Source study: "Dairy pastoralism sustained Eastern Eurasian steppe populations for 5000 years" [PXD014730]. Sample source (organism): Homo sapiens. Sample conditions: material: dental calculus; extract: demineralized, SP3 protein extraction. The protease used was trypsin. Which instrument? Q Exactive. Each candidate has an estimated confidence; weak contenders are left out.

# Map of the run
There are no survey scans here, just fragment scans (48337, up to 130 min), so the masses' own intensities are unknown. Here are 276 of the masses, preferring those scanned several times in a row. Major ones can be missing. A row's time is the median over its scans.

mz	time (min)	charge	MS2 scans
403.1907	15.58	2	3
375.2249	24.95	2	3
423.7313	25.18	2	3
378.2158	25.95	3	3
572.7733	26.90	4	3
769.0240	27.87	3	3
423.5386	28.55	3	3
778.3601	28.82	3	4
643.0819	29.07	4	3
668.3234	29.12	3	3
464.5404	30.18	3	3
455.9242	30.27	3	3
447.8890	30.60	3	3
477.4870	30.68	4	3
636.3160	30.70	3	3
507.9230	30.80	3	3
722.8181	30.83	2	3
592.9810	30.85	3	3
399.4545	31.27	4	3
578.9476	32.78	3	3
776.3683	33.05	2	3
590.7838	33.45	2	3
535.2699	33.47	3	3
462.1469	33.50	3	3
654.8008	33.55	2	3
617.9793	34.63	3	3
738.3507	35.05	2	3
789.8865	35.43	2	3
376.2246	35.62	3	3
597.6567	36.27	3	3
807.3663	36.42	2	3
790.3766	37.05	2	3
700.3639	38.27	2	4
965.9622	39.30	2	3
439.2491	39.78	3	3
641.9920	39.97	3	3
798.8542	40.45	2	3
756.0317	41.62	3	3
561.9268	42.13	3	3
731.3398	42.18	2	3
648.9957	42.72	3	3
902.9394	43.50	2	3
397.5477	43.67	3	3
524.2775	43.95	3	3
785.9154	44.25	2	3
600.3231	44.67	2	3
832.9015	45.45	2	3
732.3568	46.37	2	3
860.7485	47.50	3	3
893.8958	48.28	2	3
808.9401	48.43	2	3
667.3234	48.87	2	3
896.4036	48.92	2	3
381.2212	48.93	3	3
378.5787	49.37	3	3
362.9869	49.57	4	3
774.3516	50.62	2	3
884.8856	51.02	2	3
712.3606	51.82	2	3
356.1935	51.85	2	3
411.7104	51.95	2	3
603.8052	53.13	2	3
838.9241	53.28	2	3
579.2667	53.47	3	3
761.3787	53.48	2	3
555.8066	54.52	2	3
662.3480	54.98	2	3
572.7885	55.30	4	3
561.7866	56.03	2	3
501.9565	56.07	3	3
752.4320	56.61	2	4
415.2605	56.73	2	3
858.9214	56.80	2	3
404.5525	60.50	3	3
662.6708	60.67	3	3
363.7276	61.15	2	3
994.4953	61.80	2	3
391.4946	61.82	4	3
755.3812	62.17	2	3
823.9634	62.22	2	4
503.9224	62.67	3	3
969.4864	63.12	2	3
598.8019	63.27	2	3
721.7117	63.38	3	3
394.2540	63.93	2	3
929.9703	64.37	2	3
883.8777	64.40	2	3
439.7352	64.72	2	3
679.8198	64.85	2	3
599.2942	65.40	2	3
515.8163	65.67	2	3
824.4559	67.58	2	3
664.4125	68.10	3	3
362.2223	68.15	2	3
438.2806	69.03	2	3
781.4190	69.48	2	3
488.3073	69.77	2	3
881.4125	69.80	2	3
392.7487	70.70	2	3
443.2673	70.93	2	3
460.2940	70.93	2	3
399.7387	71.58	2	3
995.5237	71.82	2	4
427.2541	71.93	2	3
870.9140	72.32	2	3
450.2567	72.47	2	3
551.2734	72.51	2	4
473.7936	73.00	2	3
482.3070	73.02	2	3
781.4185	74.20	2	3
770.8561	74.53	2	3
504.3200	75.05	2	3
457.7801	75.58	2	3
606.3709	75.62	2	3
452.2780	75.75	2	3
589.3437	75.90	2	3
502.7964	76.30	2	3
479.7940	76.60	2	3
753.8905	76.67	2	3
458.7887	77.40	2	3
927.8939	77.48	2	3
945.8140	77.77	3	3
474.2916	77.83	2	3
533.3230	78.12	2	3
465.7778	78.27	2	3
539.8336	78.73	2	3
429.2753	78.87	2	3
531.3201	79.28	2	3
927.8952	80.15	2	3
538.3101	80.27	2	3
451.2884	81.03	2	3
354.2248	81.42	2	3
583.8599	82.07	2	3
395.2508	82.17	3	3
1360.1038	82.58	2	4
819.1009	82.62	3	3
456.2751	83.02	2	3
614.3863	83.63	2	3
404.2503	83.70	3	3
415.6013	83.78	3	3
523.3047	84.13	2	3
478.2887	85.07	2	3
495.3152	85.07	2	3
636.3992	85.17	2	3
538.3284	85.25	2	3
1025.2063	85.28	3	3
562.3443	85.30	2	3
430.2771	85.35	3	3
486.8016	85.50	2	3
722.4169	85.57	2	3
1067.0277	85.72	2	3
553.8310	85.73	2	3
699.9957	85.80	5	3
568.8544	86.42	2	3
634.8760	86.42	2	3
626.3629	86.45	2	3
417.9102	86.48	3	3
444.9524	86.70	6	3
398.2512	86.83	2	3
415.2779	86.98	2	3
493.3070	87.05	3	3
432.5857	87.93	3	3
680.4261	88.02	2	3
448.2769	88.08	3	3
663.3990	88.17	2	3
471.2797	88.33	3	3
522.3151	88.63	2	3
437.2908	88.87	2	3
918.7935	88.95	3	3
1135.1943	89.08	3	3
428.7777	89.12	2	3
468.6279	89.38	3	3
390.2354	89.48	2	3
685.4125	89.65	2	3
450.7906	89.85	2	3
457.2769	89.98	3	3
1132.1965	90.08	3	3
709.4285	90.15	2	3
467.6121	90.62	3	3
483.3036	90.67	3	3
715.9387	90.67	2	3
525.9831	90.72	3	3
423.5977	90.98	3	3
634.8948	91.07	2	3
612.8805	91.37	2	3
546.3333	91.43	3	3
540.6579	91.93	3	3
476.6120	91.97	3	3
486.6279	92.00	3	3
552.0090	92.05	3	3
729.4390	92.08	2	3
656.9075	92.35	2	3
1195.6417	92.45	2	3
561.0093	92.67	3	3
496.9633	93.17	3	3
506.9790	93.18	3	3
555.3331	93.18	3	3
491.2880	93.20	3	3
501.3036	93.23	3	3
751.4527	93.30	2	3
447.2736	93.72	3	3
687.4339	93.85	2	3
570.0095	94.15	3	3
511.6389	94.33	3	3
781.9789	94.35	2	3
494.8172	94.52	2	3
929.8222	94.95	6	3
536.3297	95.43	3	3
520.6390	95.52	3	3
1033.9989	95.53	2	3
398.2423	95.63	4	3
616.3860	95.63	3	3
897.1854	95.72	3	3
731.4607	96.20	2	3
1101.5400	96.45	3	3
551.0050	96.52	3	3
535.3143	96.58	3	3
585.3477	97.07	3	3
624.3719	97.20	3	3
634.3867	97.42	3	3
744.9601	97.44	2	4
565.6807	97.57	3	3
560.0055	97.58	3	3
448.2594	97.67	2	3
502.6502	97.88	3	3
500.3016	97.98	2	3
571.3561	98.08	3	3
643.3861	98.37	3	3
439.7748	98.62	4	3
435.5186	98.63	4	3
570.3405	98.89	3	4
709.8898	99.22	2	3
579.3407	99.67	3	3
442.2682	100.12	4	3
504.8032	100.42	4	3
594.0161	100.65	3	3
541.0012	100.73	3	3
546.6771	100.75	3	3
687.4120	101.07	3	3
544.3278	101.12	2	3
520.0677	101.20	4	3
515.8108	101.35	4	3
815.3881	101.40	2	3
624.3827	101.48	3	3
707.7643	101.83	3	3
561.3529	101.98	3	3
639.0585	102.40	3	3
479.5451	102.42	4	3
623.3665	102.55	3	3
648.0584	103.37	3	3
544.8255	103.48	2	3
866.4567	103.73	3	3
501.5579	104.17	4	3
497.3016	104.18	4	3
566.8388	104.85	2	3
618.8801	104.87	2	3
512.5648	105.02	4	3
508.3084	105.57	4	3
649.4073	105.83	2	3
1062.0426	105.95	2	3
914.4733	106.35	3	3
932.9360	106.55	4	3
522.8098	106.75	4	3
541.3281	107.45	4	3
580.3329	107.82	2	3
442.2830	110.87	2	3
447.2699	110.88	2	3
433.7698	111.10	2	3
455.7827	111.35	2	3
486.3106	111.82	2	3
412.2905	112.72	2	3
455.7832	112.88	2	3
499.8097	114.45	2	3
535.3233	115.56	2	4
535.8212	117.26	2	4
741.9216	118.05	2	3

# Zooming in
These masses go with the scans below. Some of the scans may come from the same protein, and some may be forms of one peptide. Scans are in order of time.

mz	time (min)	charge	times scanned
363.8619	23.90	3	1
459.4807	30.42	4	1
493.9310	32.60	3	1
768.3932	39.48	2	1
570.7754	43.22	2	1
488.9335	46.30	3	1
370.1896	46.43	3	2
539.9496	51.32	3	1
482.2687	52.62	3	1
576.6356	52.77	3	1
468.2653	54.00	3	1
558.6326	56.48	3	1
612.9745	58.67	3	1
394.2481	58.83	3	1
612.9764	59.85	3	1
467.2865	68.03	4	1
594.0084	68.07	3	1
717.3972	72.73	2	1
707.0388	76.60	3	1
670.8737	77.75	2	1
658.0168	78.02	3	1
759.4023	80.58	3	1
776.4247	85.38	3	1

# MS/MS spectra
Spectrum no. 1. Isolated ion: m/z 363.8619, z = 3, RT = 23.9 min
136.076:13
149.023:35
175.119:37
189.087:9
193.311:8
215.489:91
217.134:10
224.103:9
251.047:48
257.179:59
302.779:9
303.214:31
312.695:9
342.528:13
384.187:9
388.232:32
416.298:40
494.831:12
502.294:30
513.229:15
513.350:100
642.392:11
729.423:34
Peak identities: 175.119: y1 +R | 303.214: y2 +K | 416.298: y3 +L | 513.350: y4 +P | 257.179: y4++ | 642.392: y5 +E | 729.423: y6 +S | 312.695: y5-H2O++ | 384.187: b5-CH4SO | 513.229: b6-CH4SO | 342.528: parent-CH4SO+++
Rank 1: M[Oxidation]GGVSEPLKR (0.99)

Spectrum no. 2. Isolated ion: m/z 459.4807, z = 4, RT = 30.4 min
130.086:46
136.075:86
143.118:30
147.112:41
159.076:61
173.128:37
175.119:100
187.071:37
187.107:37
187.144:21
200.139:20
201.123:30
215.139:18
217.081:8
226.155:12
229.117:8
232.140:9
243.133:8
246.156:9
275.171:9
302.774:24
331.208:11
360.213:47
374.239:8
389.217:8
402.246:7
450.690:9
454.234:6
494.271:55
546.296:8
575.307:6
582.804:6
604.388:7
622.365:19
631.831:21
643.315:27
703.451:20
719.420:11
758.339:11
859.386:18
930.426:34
Peak identities: 175.119: y1 +R | 232.140: y2 +G | 331.208: y3 +V | 494.271: y4 +Y | 622.365: y5 +K | 719.420: y6 +P | 360.213: y6++ | 631.831: y11++ | 187.071: b2 +DA | 159.076: a2 | 217.081: int(TD) | 226.155: int(PK) | 389.217: int(PKY) | 136.075: Y immonium
Rank 1: DAATDVASRNDPKYVGR (0.99)

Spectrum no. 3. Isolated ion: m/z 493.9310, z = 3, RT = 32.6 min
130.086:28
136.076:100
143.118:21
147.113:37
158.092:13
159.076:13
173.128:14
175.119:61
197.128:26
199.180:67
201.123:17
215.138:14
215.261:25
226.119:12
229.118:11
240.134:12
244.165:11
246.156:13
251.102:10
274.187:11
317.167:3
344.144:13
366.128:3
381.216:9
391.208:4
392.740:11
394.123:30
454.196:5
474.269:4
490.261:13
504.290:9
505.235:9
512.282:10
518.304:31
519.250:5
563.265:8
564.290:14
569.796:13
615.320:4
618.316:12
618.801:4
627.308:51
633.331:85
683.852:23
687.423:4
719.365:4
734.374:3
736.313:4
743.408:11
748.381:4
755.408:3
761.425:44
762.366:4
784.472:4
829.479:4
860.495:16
Peak identities: 147.113: y1 +K | 518.304: y5 | 633.331: y6 +N[Deamidated] | 317.167: y6++ | 761.425: y7 +K | 381.216: y7++ | 860.495: y8 +V | 512.282: y9++ +Y | 569.796: y10++ +D | 627.308: y11++ +N[Deamidated] | 683.852: y12++ +I | 719.365: b6 | 130.086: y1-NH3 | 615.320: y6-H2O | 743.408: y7-H2O | 618.801: y11-NH3++ | 199.180: a2 | 159.076: int(GT) | 201.123: int(IN[Deamidated]-CO) | 229.118: int(IN[Deamidated]) | 344.144: int(IN[Deamidated]D) | 394.123: int(N[Deamidated]DY) | 136.076: Y immonium
Rank 1: LIN[Deamidated]DYVKN[Deamidated]GTRGK (0.99)

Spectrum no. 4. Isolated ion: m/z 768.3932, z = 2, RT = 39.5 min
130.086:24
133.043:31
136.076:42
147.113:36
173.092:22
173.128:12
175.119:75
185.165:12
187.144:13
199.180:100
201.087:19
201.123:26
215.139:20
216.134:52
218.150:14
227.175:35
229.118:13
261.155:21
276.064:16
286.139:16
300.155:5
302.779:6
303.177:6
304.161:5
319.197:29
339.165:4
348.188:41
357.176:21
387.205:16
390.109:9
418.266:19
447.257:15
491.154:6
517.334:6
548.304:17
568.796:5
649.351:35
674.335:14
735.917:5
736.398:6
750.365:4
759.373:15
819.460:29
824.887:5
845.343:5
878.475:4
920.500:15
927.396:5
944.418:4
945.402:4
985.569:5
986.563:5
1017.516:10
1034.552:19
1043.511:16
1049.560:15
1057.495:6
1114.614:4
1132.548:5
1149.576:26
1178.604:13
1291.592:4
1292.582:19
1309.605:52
Peak identities: 261.155: y2 +KN | 348.188: y3 +S | 447.257: y4 +V | 548.304: y5 +T | 649.351: y6 +T | 819.460: y8 +GI | 920.500: y9 +T | 1034.552: y10 +N | 1149.576: y11 +D | 1309.605: y12 +C[Carbamidomethyl] | 227.175: b2 +II | 387.205: b3 +C[Carbamidomethyl] | 1017.516: y10-NH3 | 1132.548: y11-NH3 | 1291.592: y12-H2O | 1292.582: y12-NH3 | 199.180: a2 | 173.128: int(TV-CO) | 187.144: int(IT-CO) | 201.123: int(TV) | 215.139: int(IT) | 216.134: int(SK) | 276.064: int(C[Carbamidomethyl]D) | 390.109: int(C[Carbamidomethyl]DN) | 491.154: int(C[Carbamidomethyl]DNT) | 133.043: C(cam) immonium
Rank 1: IIC[Carbamidomethyl]DNTGITTVSKN (0.99)

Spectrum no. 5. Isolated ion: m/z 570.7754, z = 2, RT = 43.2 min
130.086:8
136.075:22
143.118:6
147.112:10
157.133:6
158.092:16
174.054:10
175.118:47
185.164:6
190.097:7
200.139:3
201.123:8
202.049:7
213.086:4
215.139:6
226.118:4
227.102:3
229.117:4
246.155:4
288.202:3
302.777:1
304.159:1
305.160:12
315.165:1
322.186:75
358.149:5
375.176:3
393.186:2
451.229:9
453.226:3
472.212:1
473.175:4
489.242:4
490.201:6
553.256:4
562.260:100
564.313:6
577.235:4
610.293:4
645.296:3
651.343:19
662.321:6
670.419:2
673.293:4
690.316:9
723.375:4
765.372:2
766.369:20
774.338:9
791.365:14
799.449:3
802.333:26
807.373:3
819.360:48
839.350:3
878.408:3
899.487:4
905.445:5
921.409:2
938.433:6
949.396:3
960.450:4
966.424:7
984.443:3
Peak identities: 175.118: y1 +R | 322.186: y2 +F | 451.229: y3 +E | 564.313: y4 +L | 651.343: y5 +S | 766.369: y6 +D | 375.176: b2 +W[Dioxidation]R | 490.201: b3 +D | 577.235: b4 +S | 690.316: b5 +L | 819.360: b6 +E | 966.424: b7 +F | 158.092: y1-NH3 | 305.160: y2-NH3 | 905.445: y7-NH3 | 453.226: y7-NH3++ | 358.149: b2-NH3 | 473.175: b3-NH3 | 673.293: b5-NH3 | 802.333: b6-NH3 | 949.396: b7-NH3 | 662.321: a5 | 791.365: a6 | 938.433: a7 | 562.260: parent-NH3++ | 201.123: int(SL)
Rank 1: W[Dioxidation]RDSLEFR (0.90)

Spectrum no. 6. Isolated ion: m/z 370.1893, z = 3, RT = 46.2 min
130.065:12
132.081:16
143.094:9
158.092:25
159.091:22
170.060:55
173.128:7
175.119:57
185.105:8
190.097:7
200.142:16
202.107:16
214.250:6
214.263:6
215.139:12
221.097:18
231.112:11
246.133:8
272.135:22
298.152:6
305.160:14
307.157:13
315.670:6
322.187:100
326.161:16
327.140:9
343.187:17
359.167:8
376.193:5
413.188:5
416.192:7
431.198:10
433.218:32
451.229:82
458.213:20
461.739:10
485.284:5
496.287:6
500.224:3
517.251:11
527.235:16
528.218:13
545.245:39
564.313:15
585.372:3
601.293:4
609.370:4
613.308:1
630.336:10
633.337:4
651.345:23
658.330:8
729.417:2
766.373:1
Compared with scan 5, the neutral mass is about 31.99 Da lighter. Shared peaks include that scan's y1, y2, y3, y4, y5 and y6. Shifted by that mass: scan 5's b2 to 343.187, b3 to 458.213, b4 to 545.245, b5 to 658.330.
Peak identities: 175.119: y1 +R | 322.187: y2 +F | 451.229: y3 +E | 564.313: y4 +L | 651.345: y5 +S | 766.373: y6 +D | 461.739: y7++ +R | 343.187: b2 +WR | 458.213: b3 +D | 545.245: b4 +S | 658.330: b5 +L | 158.092: y1-NH3 | 305.160: y2-NH3 | 433.218: y3-H2O | 633.337: y5-H2O | 326.161: b2-NH3 | 221.097: b3-NH3++ | 527.235: b4-H2O | 528.218: b4-NH3 | 517.251: a4 | 630.336: a5 | 272.135: int(RD) | 359.167: int(RDS) | 159.091: W immonium
Rank 1: WRDSLEFR (0.99)

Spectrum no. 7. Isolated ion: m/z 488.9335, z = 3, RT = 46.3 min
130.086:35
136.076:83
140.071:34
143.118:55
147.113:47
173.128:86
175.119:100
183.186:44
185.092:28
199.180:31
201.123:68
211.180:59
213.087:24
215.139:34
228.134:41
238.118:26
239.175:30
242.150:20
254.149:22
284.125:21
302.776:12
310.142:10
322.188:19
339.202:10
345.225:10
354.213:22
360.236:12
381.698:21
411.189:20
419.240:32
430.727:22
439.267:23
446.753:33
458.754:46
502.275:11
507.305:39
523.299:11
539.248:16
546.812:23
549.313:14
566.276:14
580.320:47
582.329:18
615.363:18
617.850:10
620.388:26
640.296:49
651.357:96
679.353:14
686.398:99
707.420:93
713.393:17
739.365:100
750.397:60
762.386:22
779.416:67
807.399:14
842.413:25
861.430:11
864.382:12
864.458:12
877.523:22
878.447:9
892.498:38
Peak identities: 175.119: y1 +R | 360.236: y3 +KG | 523.299: y4 +Y | 580.320: y5 +G | 651.357: y6 +A | 779.416: y7 +Q | 892.498: y8 +L | 446.753: y8++ | 546.812: y10++ +SL | 582.329: y11++ +A | 617.850: y12++ +A | 762.386: y7-NH3 | 381.698: y7-NH3++ | 213.087: b2-H2O | 284.125: b3-H2O | 136.076: Y immonium
Rank 1: ETAASLLQAGYKGR (0.99)

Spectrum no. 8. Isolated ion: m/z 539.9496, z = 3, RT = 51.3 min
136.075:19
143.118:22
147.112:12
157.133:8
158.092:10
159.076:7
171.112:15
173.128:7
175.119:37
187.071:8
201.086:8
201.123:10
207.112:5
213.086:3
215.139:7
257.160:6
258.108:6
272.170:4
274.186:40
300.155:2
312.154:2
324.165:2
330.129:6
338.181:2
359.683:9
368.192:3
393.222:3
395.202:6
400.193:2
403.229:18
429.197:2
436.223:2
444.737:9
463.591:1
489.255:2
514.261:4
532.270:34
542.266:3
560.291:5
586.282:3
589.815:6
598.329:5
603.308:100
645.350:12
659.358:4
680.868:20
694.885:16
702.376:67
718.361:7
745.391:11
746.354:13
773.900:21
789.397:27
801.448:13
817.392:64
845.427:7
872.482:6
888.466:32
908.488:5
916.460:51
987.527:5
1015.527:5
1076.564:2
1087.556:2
Peak identities: 175.119: y1 +R | 603.308: y4 +KH[Oxidation]M[Oxidation] | 801.448: y6 +VV | 532.270: y8++ +FD | 745.391: y12++ | 702.376: b6 | 817.392: b7 +D | 916.460: b8 +V | 1015.527: b9 +V | 158.092: y1-NH3 | 586.282: y4-NH3 | 400.193: b7-H2O++ | 789.397: a7 | 888.466: a8
Rank 1: QRAAQFDVVKH[Oxidation]M[Oxidation]R (0.60)

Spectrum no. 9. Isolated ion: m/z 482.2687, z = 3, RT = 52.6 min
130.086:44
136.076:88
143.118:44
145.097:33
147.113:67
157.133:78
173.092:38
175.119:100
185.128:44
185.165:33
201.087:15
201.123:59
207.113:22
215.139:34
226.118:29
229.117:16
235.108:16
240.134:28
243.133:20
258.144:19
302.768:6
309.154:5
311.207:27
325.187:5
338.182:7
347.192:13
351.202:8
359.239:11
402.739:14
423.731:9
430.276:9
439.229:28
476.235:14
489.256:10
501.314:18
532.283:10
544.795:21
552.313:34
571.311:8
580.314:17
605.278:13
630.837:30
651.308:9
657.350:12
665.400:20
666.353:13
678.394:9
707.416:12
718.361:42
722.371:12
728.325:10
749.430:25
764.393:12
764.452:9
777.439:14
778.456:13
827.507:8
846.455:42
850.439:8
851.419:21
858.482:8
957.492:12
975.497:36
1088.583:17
Peak identities: 147.113: y1 +K | 347.192: y3 +AE | 476.235: y4 +E | 605.278: y5 +E | 718.361: y6 +L | 846.455: y7 +K | 423.731: y7++ | 975.497: y8 +Q[Deamidated] | 1088.583: y9 +L | 544.795: y9++ | 580.314: y10++ +A | 630.837: y11++ +T | 666.353: y12++ +A | 185.128: b2 +LA | 130.086: y1-NH3 | 258.144: y2-H2O | 957.492: y8-H2O | 571.311: y10-H2O++ | 657.350: y12-H2O++ | 157.133: a2
Rank 1: LATALQ[Deamidated]KLEEAEK (0.99)

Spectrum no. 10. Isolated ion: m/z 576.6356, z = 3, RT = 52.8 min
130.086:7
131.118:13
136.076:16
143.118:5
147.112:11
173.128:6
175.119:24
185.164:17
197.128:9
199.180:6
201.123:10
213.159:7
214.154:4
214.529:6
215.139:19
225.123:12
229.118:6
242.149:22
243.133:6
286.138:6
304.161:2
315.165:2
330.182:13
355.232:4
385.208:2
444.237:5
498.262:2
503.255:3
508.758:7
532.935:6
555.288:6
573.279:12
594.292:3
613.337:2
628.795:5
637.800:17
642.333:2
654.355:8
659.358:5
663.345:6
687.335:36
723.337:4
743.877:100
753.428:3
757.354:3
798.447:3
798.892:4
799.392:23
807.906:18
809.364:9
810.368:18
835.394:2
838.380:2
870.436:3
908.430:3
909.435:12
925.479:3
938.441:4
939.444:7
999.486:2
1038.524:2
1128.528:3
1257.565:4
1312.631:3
Peak identities: 175.119: y1 +R | 304.161: y2 +E | 503.255: y4 +AQ | 659.358: y5 +R | 330.182: y5++ | 444.237: y7++ +LD | 508.758: y8++ +E | 573.279: y9++ +E | 637.800: y10++ +E | 687.335: y11++ +V | 743.877: y12++ +L | 807.906: y13++ +Q | 242.149: b2 +IQ | 355.232: b3 +L | 642.333: y5-NH3 | 757.354: y6-NH3 | 870.436: y7-NH3 | 999.486: y8-NH3 | 1128.528: y9-NH3 | 1257.565: y10-NH3 | 628.795: y10-H2O++ | 799.392: y13-NH3++ | 225.123: b2-NH3 | 214.154: a2 | 185.164: int(LV-CO) | 201.123: int(VE-CO) | 213.159: int(LV) | 215.139: int(EL-CO) | 229.118: int(VE) | 243.133: int(EL)
Rank 1: IQLVEEELDRAQER (0.99)

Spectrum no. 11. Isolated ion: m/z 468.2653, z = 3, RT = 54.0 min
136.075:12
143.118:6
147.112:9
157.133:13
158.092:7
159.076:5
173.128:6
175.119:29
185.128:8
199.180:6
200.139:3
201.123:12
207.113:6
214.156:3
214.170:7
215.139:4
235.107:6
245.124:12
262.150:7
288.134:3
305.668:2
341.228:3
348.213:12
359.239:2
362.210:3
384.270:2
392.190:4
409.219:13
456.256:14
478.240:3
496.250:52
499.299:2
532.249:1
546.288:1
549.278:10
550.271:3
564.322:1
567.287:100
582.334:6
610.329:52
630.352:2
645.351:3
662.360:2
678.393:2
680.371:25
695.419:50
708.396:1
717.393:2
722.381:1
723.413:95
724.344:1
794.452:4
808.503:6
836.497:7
Peak identities: 175.119: y1 +R | 567.287: y4 +YQT | 680.371: y5 +I | 645.351: y10++ | 610.329: b5 | 305.668: b5++ | 723.413: b6 +I | 362.210: b6++ | 836.497: b7 +I | 158.092: y1-NH3 | 549.278: y4-H2O | 662.360: y5-H2O | 582.334: a5 | 695.419: a6 | 808.503: a7 | 136.075: Y immonium
Rank 1: IRPENIIYQTR (0.99)

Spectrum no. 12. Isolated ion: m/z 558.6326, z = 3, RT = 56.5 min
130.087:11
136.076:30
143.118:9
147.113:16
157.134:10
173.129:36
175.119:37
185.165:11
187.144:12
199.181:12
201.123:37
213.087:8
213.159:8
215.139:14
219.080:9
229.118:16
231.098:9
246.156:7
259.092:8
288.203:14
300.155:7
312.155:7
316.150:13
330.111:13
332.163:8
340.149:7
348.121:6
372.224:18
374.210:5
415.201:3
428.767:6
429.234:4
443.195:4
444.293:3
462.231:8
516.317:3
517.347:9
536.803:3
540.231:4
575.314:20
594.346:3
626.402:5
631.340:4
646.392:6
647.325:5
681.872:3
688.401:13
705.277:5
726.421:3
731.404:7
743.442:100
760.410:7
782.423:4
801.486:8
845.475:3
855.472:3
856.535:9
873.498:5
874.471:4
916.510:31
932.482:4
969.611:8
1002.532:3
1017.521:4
Peak identities: 175.119: y1 +R | 517.347: y4 +TLK | 646.392: y5 +E | 743.442: y6 +P | 372.224: y6++ | 428.767: y7++ +L | 969.611: y8 +L | 594.346: y10++ +AM[Oxidation] | 259.092: b2 +EE | 705.277: b6 | 726.421: y6-NH3 | 340.149: b3-H2O | 540.231: b5-H2O | 231.098: a2 | 300.155: int(VEA) | 330.111: int(EAM[Oxidation]-H2O) | 332.163: int(AM[Oxidation]L) | 348.121: int(EAM[Oxidation]) | 374.210: int(M[Oxidation]LL)
Rank 1: EEVEAM[Oxidation]LLPETLKR (0.99)

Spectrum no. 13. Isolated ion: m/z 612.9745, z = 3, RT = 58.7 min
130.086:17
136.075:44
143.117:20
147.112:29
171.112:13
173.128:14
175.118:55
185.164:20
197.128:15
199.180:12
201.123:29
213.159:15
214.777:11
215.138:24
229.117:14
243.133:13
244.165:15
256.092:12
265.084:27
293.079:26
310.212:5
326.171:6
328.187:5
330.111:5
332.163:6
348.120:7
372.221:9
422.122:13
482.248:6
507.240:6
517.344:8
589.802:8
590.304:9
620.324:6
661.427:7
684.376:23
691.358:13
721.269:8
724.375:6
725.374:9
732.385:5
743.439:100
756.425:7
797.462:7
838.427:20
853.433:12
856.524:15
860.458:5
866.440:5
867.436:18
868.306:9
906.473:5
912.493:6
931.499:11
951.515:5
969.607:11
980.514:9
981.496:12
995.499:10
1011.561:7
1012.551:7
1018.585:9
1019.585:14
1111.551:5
Compared with scan 12, the neutral mass is about 163.03 Da heavier. The peaks in common include scan 12's y1, y4, y6, y6++ and y8. Moved by the same mass: that scan's b2 to 422.122 (b3 here), b6 to 868.306 (b7 here).
Peak identities: 175.118: y1 +R | 517.344: y4 +TLK | 743.439: y6 +PE | 372.221: y6++ | 856.524: y7 +L | 969.607: y8 +L | 293.079: b2 +M[Dioxidation]E | 422.122: b3 +E | 721.269: b6 +VEA | 868.306: b7 +M[Oxidation] | 265.084: a2 | 330.111: int(EAM[Oxidation]-H2O) | 332.163: int(AM[Oxidation]L) | 348.120: int(EAM[Oxidation])
Rank 1: M[Dioxidation]EEVEAM[Oxidation]LLPETLKR (0.85)

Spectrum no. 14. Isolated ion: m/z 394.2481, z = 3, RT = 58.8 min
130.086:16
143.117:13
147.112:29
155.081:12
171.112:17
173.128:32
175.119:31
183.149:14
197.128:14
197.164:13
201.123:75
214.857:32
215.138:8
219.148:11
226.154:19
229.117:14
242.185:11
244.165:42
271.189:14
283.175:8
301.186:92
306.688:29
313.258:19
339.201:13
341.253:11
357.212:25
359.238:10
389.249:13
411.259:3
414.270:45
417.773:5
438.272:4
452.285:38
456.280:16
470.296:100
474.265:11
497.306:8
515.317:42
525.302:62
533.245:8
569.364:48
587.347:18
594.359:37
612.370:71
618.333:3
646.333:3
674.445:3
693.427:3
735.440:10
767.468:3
Peak identities: 147.112: y1 +K | 244.165: y2 +P | 301.186: y3 +G | 414.270: y4 +L | 515.317: y5 +T | 612.370: y6 +P | 306.688: y6++ | 242.185: b2 +LK | 470.296: b4 +ID | 569.364: b5 +V | 767.468: b7 +PT | 130.086: y1-NH3 | 226.154: y2-H2O | 283.175: y3-H2O | 497.306: y5-H2O | 594.359: y6-H2O | 693.427: y7-H2O | 452.285: b4-H2O | 143.117: int(LG-CO) | 155.081: int(GP) | 171.112: int(LG) | 197.128: int(VP) | 201.123: int(ID-CO) | 215.138: int(TL) | 229.117: int(ID) | 357.212: int(KID) | 411.259: int(VPTL) | 456.280: int(KIDV)
Rank 1: LKIDVPTLGPK (0.95) / LKDIVPTLGPK (0.05)
Two adjacent residues could be the other way round.

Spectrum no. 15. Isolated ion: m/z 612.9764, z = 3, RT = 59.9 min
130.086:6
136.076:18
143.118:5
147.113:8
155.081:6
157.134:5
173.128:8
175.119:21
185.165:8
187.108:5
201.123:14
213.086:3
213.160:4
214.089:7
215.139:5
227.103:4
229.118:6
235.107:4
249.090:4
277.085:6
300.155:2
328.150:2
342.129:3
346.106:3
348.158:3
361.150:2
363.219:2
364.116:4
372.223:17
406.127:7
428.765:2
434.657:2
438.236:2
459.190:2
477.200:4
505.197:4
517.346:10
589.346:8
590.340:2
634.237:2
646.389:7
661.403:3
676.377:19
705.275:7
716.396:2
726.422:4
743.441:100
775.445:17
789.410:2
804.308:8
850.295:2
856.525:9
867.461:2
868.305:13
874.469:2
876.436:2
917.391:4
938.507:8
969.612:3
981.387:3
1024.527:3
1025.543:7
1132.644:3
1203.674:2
Same precursor as scan 13. A modification may sit on another residue here, which would move the fragments between the two sites. The peaks in common include scan 13's b7, y1, y4, y6, y6++, y7 and y8.
Peak identities: 175.119: y1 +R | 517.346: y4 +TLK | 646.389: y5 +E | 743.441: y6 +P | 372.223: y6++ | 856.525: y7 +L | 428.765: y7++ | 969.612: y8 +L | 1132.644: y9 +M[Dioxidation] | 1203.674: y10 +A | 716.396: y12++ +VE | 277.085: b2 +M[Oxidation]E | 406.127: b3 +E | 505.197: b4 +V | 634.237: b5 +E | 705.275: b6 +A | 868.305: b7 +M[Dioxidation] | 981.387: b8 +L | 363.219: y6-H2O++ | 213.086: b2-CH4SO | 342.129: b3-CH4SO | 804.308: b7-CH4SO | 850.295: b7-H2O | 917.391: b8-CH4SO | 249.090: a2 | 477.200: a4 | 201.123: int(EV-CO) | 215.139: int(TL) | 227.103: int(PE) | 229.118: int(EV) | 300.155: int(VEA) | 328.150: int(PET) | 346.106: int(EAM[Dioxidation]-H2O) | 348.158: int(AM[Dioxidation]L) | 364.116: int(EAM[Dioxidation])
Rank 1: M[Oxidation]EEVEAM[Dioxidation]LLPETLKR (0.90)

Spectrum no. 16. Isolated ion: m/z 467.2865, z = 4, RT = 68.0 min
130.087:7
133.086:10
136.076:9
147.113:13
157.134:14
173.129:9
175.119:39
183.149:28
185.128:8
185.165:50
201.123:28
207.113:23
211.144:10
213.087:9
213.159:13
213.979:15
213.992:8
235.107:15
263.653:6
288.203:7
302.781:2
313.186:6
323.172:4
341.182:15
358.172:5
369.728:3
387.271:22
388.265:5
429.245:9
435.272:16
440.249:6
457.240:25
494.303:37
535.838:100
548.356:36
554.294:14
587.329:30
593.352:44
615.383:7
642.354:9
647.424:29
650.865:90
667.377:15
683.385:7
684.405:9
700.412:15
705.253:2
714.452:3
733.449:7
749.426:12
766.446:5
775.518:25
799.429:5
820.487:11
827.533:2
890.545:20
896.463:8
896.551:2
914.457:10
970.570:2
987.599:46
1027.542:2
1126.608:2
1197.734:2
Peak identities: 175.119: y1 +R | 288.203: y2 +I | 435.272: y3 +F | 548.356: y4 +I | 647.424: y5 +V | 775.518: y6 +K | 388.265: y6++ | 890.545: y7 +N[Deamidated] | 987.599: y8 +P | 494.303: y8++ | 1197.734: y10 +PI | 213.159: b2 +LV | 766.446: b8 | 970.570: y8-NH3 | 749.426: b8-NH3 | 185.165: a2 | 341.182: int(PN[Deamidated]K) | 358.172: int(DGKG) | 440.249: int(PN[Deamidated]KV)
Rank 1: LVDGKGVPIPN[Deamidated]KVIFIR (0.99)

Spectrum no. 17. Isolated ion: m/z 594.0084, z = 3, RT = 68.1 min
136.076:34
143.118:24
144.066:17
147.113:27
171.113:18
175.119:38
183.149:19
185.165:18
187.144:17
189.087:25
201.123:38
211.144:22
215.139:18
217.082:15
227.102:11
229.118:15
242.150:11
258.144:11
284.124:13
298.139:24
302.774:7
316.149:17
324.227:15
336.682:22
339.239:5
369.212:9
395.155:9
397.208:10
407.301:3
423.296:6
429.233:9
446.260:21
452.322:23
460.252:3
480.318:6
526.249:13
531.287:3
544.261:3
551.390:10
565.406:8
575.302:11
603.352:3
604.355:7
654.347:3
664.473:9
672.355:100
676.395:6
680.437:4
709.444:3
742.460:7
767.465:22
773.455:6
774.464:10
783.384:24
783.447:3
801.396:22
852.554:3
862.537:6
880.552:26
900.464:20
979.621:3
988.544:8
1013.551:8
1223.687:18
Peak identities: 147.113: y1 +K | 446.260: y4 +GLE | 575.302: y5 +E | 672.355: y6 +P | 336.682: y6++ | 801.396: y7 +E | 900.464: y8 +V | 1013.551: y9 +L | 1223.687: y11 +PL | 676.395: y12++ +K | 217.082: b2 +DT | 316.149: b3 +V | 429.233: b4 +I | 767.465: b7 +KPL | 880.552: b8 +L | 979.621: b9 +V | 258.144: y2-H2O | 654.347: y6-H2O | 783.384: y7-H2O | 298.139: b3-H2O | 862.537: b8-H2O | 189.087: a2 | 852.554: a8 | 143.118: int(GL-CO) | 171.113: int(GL) | 183.149: int(PL-CO) | 201.123: int(TV) | 211.144: int(PL) | 227.102: int(EP) | 229.118: int(VE) | 284.124: int(PEG) | 324.227: int(PLL) | 339.239: int(IKP) | 397.208: int(PEGL) | 423.296: int(PLLV) | 452.322: int(IKPL) | 526.249: int(PEGLE)
Rank 1: DTVIKPLLVEPEGLEK (0.99)

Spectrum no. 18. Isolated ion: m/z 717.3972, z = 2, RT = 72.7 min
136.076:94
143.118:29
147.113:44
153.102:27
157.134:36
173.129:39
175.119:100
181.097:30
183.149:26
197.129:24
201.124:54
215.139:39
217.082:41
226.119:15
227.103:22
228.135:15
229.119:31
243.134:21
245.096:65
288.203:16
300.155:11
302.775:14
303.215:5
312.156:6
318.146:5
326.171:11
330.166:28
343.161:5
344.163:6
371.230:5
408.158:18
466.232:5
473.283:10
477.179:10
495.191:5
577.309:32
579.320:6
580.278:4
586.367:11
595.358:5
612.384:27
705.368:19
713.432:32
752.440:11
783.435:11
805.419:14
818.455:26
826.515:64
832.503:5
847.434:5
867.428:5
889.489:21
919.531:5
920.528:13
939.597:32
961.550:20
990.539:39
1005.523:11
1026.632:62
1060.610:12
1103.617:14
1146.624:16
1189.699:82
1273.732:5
Peak identities: 175.119: y1 +R | 288.203: y2 +L | 612.384: y5 +PNI | 713.432: y6 +T | 826.515: y7 +I | 939.597: y8 +I | 1026.632: y9 +S | 1189.699: y10 +Y | 245.096: b2 +PM[Oxidation] | 408.158: b3 +Y | 495.191: b4 +S | 181.097: b2-CH4SO | 344.163: b3-CH4SO | 477.179: b4-H2O | 173.129: int(SI-CO) | 197.129: int(IT-H2O) | 201.124: int(SI) | 215.139: int(IT) | 228.135: int(NI) | 136.076: Y immonium
Rank 1: PM[Oxidation]YSIITPNILR (0.65) / P[Oxidation]MYSIITPNILR (0.35)
Localization is not certain.

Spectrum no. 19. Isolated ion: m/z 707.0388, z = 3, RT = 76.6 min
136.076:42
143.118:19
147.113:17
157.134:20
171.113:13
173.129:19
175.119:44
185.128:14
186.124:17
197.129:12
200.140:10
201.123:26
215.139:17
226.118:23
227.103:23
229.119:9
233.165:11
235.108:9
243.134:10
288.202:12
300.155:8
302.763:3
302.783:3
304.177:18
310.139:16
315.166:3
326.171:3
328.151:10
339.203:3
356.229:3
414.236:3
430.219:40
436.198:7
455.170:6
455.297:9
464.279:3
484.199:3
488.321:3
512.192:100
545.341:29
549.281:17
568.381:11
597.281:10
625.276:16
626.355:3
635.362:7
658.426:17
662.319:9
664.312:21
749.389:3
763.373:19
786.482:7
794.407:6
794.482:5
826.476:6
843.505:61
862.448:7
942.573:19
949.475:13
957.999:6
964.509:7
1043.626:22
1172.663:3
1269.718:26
Peak identities: 175.119: y1 +R | 288.202: y2 +L | 488.321: y4 +TV | 545.341: y5 +G | 658.426: y6 +L | 786.482: y7 +Q | 843.505: y8 +G | 942.573: y9 +V | 1043.626: y10 +T | 1172.663: y11 +E | 1269.718: y12 +P | 635.362: y12++ | 304.177: b2 +RF | 455.170: b3 +C[Trioxidation] | 512.192: b4 +G | 625.276: b5 +L | 826.476: y8-NH3 | 626.355: y12-H2O++ | 484.199: a4 | 597.281: a5 | 143.118: int(GL-CO) | 171.113: int(GL) | 173.129: int(TV-CO) | 201.123: int(TV) | 226.118: int(PQ) | 227.103: int(PE) | 310.139: int(PET-H2O) | 328.151: int(PET) | 339.203: int(LPQ)
Rank 1: RFC[Trioxidation]GLPQPETVGQLGTVLR (0.90)

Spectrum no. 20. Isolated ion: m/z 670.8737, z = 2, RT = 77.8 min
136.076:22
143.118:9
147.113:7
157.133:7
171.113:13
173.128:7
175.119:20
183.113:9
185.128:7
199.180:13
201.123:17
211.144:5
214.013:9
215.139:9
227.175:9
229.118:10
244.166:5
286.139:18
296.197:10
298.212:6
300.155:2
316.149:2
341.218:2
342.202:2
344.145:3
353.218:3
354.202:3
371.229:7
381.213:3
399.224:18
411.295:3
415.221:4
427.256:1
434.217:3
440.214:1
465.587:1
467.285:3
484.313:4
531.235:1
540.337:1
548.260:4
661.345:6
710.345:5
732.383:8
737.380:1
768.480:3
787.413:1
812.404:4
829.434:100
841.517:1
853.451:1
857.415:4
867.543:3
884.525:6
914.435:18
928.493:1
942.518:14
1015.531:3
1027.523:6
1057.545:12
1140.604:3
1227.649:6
Peak identities: 175.119: y1 +R | 434.217: y3 +MQ | 548.260: y4 +N | 661.345: y5 +L | 732.383: y6 +A | 829.434: y7 +P | 415.221: y7++ | 942.518: y8 +L | 1057.545: y9 +D | 1227.649: y11 +GL | 171.113: b2 +IG | 399.224: b4 +LD | 531.235: y4-NH3 | 812.404: y7-NH3 | 381.213: b4-H2O | 143.118: a2 | 371.229: a4 | 157.133: int(AL-CO) | 185.128: int(AL) | 201.123: int(LD-CO) | 211.144: int(LP) | 229.118: int(LD) | 286.139: int(GLD) | 342.202: int(LDL)
Rank 1: IGLDLPALNMQR (0.99)

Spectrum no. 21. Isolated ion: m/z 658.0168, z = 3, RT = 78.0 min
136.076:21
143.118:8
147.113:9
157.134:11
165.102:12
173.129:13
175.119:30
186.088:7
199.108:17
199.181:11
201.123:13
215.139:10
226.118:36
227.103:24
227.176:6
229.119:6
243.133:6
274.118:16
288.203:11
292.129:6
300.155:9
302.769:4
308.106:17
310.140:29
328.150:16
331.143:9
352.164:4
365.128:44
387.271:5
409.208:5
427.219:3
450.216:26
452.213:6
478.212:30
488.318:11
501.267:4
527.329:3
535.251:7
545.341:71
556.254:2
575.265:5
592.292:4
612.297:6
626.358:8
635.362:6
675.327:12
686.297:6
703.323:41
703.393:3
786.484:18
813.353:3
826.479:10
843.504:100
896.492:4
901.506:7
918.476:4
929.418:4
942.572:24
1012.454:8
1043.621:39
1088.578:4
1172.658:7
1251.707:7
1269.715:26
Relative to scan 19, this peptide measures about 147.07 Da lighter. Recurring here: that scan's y5, y7, y8, y9, y10, y11, y12 and y12++. Moved by the same mass: scan 19's b3 to 308.106 (b2 here), b4 to 365.128 (b3 here), b5 to 478.212 (b4 here).
Peak identities: 175.119: y1 +R | 288.203: y2 +L | 387.271: y3 +V | 488.318: y4 +T | 545.341: y5 +G | 786.484: y7 +QL | 843.504: y8 +G | 942.572: y9 +V | 1043.621: y10 +T | 1172.658: y11 +E | 1269.715: y12 +P | 635.362: y12++ | 308.106: b2 +FC[Carbamidomethyl] | 365.128: b3 +G | 478.212: b4 +L | 575.265: b5 +P | 703.323: b6 +Q | 929.418: b8 +PE | 527.329: y5-H2O | 826.479: y8-NH3 | 1251.707: y12-H2O | 626.358: y12-H2O++ | 686.297: b6-NH3 | 1012.454: b9-H2O | 450.216: a4 | 675.327: a6 | 173.129: int(TV-CO) | 186.088: int(GQ) | 199.108: int(PE-CO) | 201.123: int(TV) | 226.118: int(PQ) | 227.103: int(PE) | 310.140: int(PET-H2O) | 328.150: int(PET) | 331.143: int(C[Carbamidomethyl]GL) | 427.219: int(PETV) | 452.213: int(PQPE) | 612.297: int(PETVGQ)
Rank 1: FC[Carbamidomethyl]GLPQPETVGQLGTVLR (0.99)

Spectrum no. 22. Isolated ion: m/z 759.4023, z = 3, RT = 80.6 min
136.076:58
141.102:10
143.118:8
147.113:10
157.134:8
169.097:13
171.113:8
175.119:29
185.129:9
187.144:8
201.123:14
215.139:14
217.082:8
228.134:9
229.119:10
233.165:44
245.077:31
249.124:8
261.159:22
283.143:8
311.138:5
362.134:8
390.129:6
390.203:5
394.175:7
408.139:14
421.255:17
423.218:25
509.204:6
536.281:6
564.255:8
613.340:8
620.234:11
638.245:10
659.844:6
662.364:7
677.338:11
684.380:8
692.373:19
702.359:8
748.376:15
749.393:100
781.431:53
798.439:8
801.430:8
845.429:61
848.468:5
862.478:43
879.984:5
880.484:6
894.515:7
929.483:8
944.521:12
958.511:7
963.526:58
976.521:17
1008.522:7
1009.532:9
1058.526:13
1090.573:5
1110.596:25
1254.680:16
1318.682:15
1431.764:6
Peak identities: 175.119: y1 +R | 564.255: y4 +NM[Oxidation]Q | 677.338: y5 +L | 748.376: y6 +A | 845.429: y7 +P | 423.218: y7++ | 958.511: y8 +L | 1008.522: y17++ | 261.159: b2 +LF | 390.203: b3 +E | 1090.573: b9 | 1318.682: b11 +LD | 659.844: b11++ | 1431.764: b12 +L | 613.340: y5-CH4SO | 684.380: y6-CH4SO | 781.431: y7-CH4SO | 894.515: y8-CH4SO | 976.521: y17-CH4SO++ | 1254.680: b11-CH4SO | 848.468: b15-NH3++ | 233.165: a2
Rank 1: LFEQVM[Oxidation]RIGLDLPALNM[Oxidation]QR (0.99)

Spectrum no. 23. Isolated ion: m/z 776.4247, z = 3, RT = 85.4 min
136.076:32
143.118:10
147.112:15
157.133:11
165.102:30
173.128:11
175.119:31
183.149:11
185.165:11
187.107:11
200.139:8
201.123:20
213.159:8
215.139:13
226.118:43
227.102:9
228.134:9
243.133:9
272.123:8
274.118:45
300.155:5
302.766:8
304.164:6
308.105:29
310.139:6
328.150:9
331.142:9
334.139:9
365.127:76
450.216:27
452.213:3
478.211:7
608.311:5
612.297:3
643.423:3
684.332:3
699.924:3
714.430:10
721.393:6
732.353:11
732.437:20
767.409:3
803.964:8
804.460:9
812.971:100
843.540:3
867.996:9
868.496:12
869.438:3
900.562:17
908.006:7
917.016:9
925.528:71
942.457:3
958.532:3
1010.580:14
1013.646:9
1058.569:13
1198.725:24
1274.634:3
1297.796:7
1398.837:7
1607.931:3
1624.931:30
Compared with scan 21, the neutral mass is about 355.22 Da heavier. Recurring here: that scan's b2, b3 and b4. Shifted by that mass: scan 21's y2 to 643.423 (y5 here), y4 to 843.540 (y7 here), y5 to 900.562 (y8 here), y8 to 1198.725 (y11 here), y9 to 1297.796 (y12 here).
Peak identities: 147.112: y1 +K | 643.423: y5 | 843.540: y7 +TV | 900.562: y8 +G | 1013.646: y9 +L | 1198.725: y11 +GQ | 1297.796: y12 +V | 1398.837: y13 +T | 699.924: y13++ | 1624.931: y15 +PE | 812.971: y15++ | 925.528: y17++ +PQ | 1010.580: y19++ +GL | 308.105: b2 +FC[Carbamidomethyl] | 365.127: b3 +G | 478.211: b4 +L | 803.964: y15-H2O++ | 804.460: y15-NH3++ | 867.996: y16-H2O++ | 917.016: y17-NH3++ | 450.216: a4 | 173.128: int(TV-CO) | 185.165: int(VL-CO) | 200.139: int(NL-CO) | 201.123: int(TV) | 213.159: int(VL) | 226.118: int(PQ) | 227.102: int(PE) | 228.134: int(NL) | 310.139: int(PET-H2O) | 328.150: int(PET) | 331.142: int(C[Carbamidomethyl]GL) | 452.213: int(PQPE) | 612.297: int(PETVGQ) | 868.496: y16-H2O++ 13C
Rank 1: FC[Carbamidomethyl]GLPQPETVGQLGTVLRNLK (0.99)

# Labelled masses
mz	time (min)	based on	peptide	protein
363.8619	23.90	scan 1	M[Oxidation]GGVSEPLKR	MPO
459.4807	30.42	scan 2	DAATDVASRNDPKYVGR	TGM3
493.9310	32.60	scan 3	LIN[Deamidated]DYVKN[Deamidated]GTRGK	SERPINA3
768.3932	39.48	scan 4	IIC[Carbamidomethyl]DNTGITTVSKN	MPO
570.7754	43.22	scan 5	W[Dioxidation]RDSLEFR	SERPINA3
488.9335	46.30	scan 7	ETAASLLQAGYKGR	F2
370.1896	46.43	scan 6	WRDSLEFR	SERPINA3
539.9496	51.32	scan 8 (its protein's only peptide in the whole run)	QRAAQFDVVKH[Oxidation]M[Oxidation]R (uncertain)	POLR3B, if the peptide is right (rests on one peptide)
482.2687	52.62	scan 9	LATALQ[Deamidated]KLEEAEK	TPM2 (or a close relative)
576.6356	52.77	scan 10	IQLVEEELDRAQER	TPM2 (or a close relative)
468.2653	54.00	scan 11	IRPENIIYQTR	TTN
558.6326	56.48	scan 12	EEVEAM[Oxidation]LLPETLKR	SERPINA3
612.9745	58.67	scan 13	M[Dioxidation]EEVEAM[Oxidation]LLPETLKR	SERPINA3
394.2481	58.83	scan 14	LKIDVPTLGPK	TGM3
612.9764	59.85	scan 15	M[Oxidation]EEVEAM[Dioxidation]LLPETLKR	SERPINA3
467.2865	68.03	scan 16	LVDGKGVPIPN[Deamidated]KVIFIR	A2M
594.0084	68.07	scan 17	DTVIKPLLVEPEGLEK	A2M
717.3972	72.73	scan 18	PM[Oxidation]YSIITPNILR (site uncertain)	C3
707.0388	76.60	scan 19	RFC[Trioxidation]GLPQPETVGQLGTVLR	MPO
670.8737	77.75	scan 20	IGLDLPALNMQR	MPO
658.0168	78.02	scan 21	FC[Carbamidomethyl]GLPQPETVGQLGTVLR	MPO
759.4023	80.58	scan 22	LFEQVM[Oxidation]RIGLDLPALNM[Oxidation]QR	MPO
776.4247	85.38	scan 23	FC[Carbamidomethyl]GLPQPETVGQLGTVLRNLK	MPO

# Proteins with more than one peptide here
- Scans 1, 4, 19, 20, 21, 22 and 23: 7 peptides of Myeloperoxidase (MPO, P05164). These scans cover residues 572-590, 604-625, 644-653 and 702-715 of its 745 residues.
- Scans 2 and 14: 2 peptides of Protein-glutamine gamma-glutamyltransferase E (TGM3, Q08188). These scans cover residues 202-218 and 642-652 of its 693 residues.
- Scans 3, 5, 6, 12, 13 and 15: 4 peptides of Alpha-1-antichymotrypsin (SERPINA3, P01011). These scans cover residues 179-191 and 284-306 of its 423 residues.
- Scans 9 and 10: 2 peptides of Tropomyosin beta chain (TPM2, P07951). These scans cover residues 92-118 of its 284 residues. Each could also come from a close relative.
- Scans 16 and 17: 2 peptides of Alpha-2-macroglobulin (A2M, P01023). These scans cover residues 371-387 and 897-912 of its 1474 residues.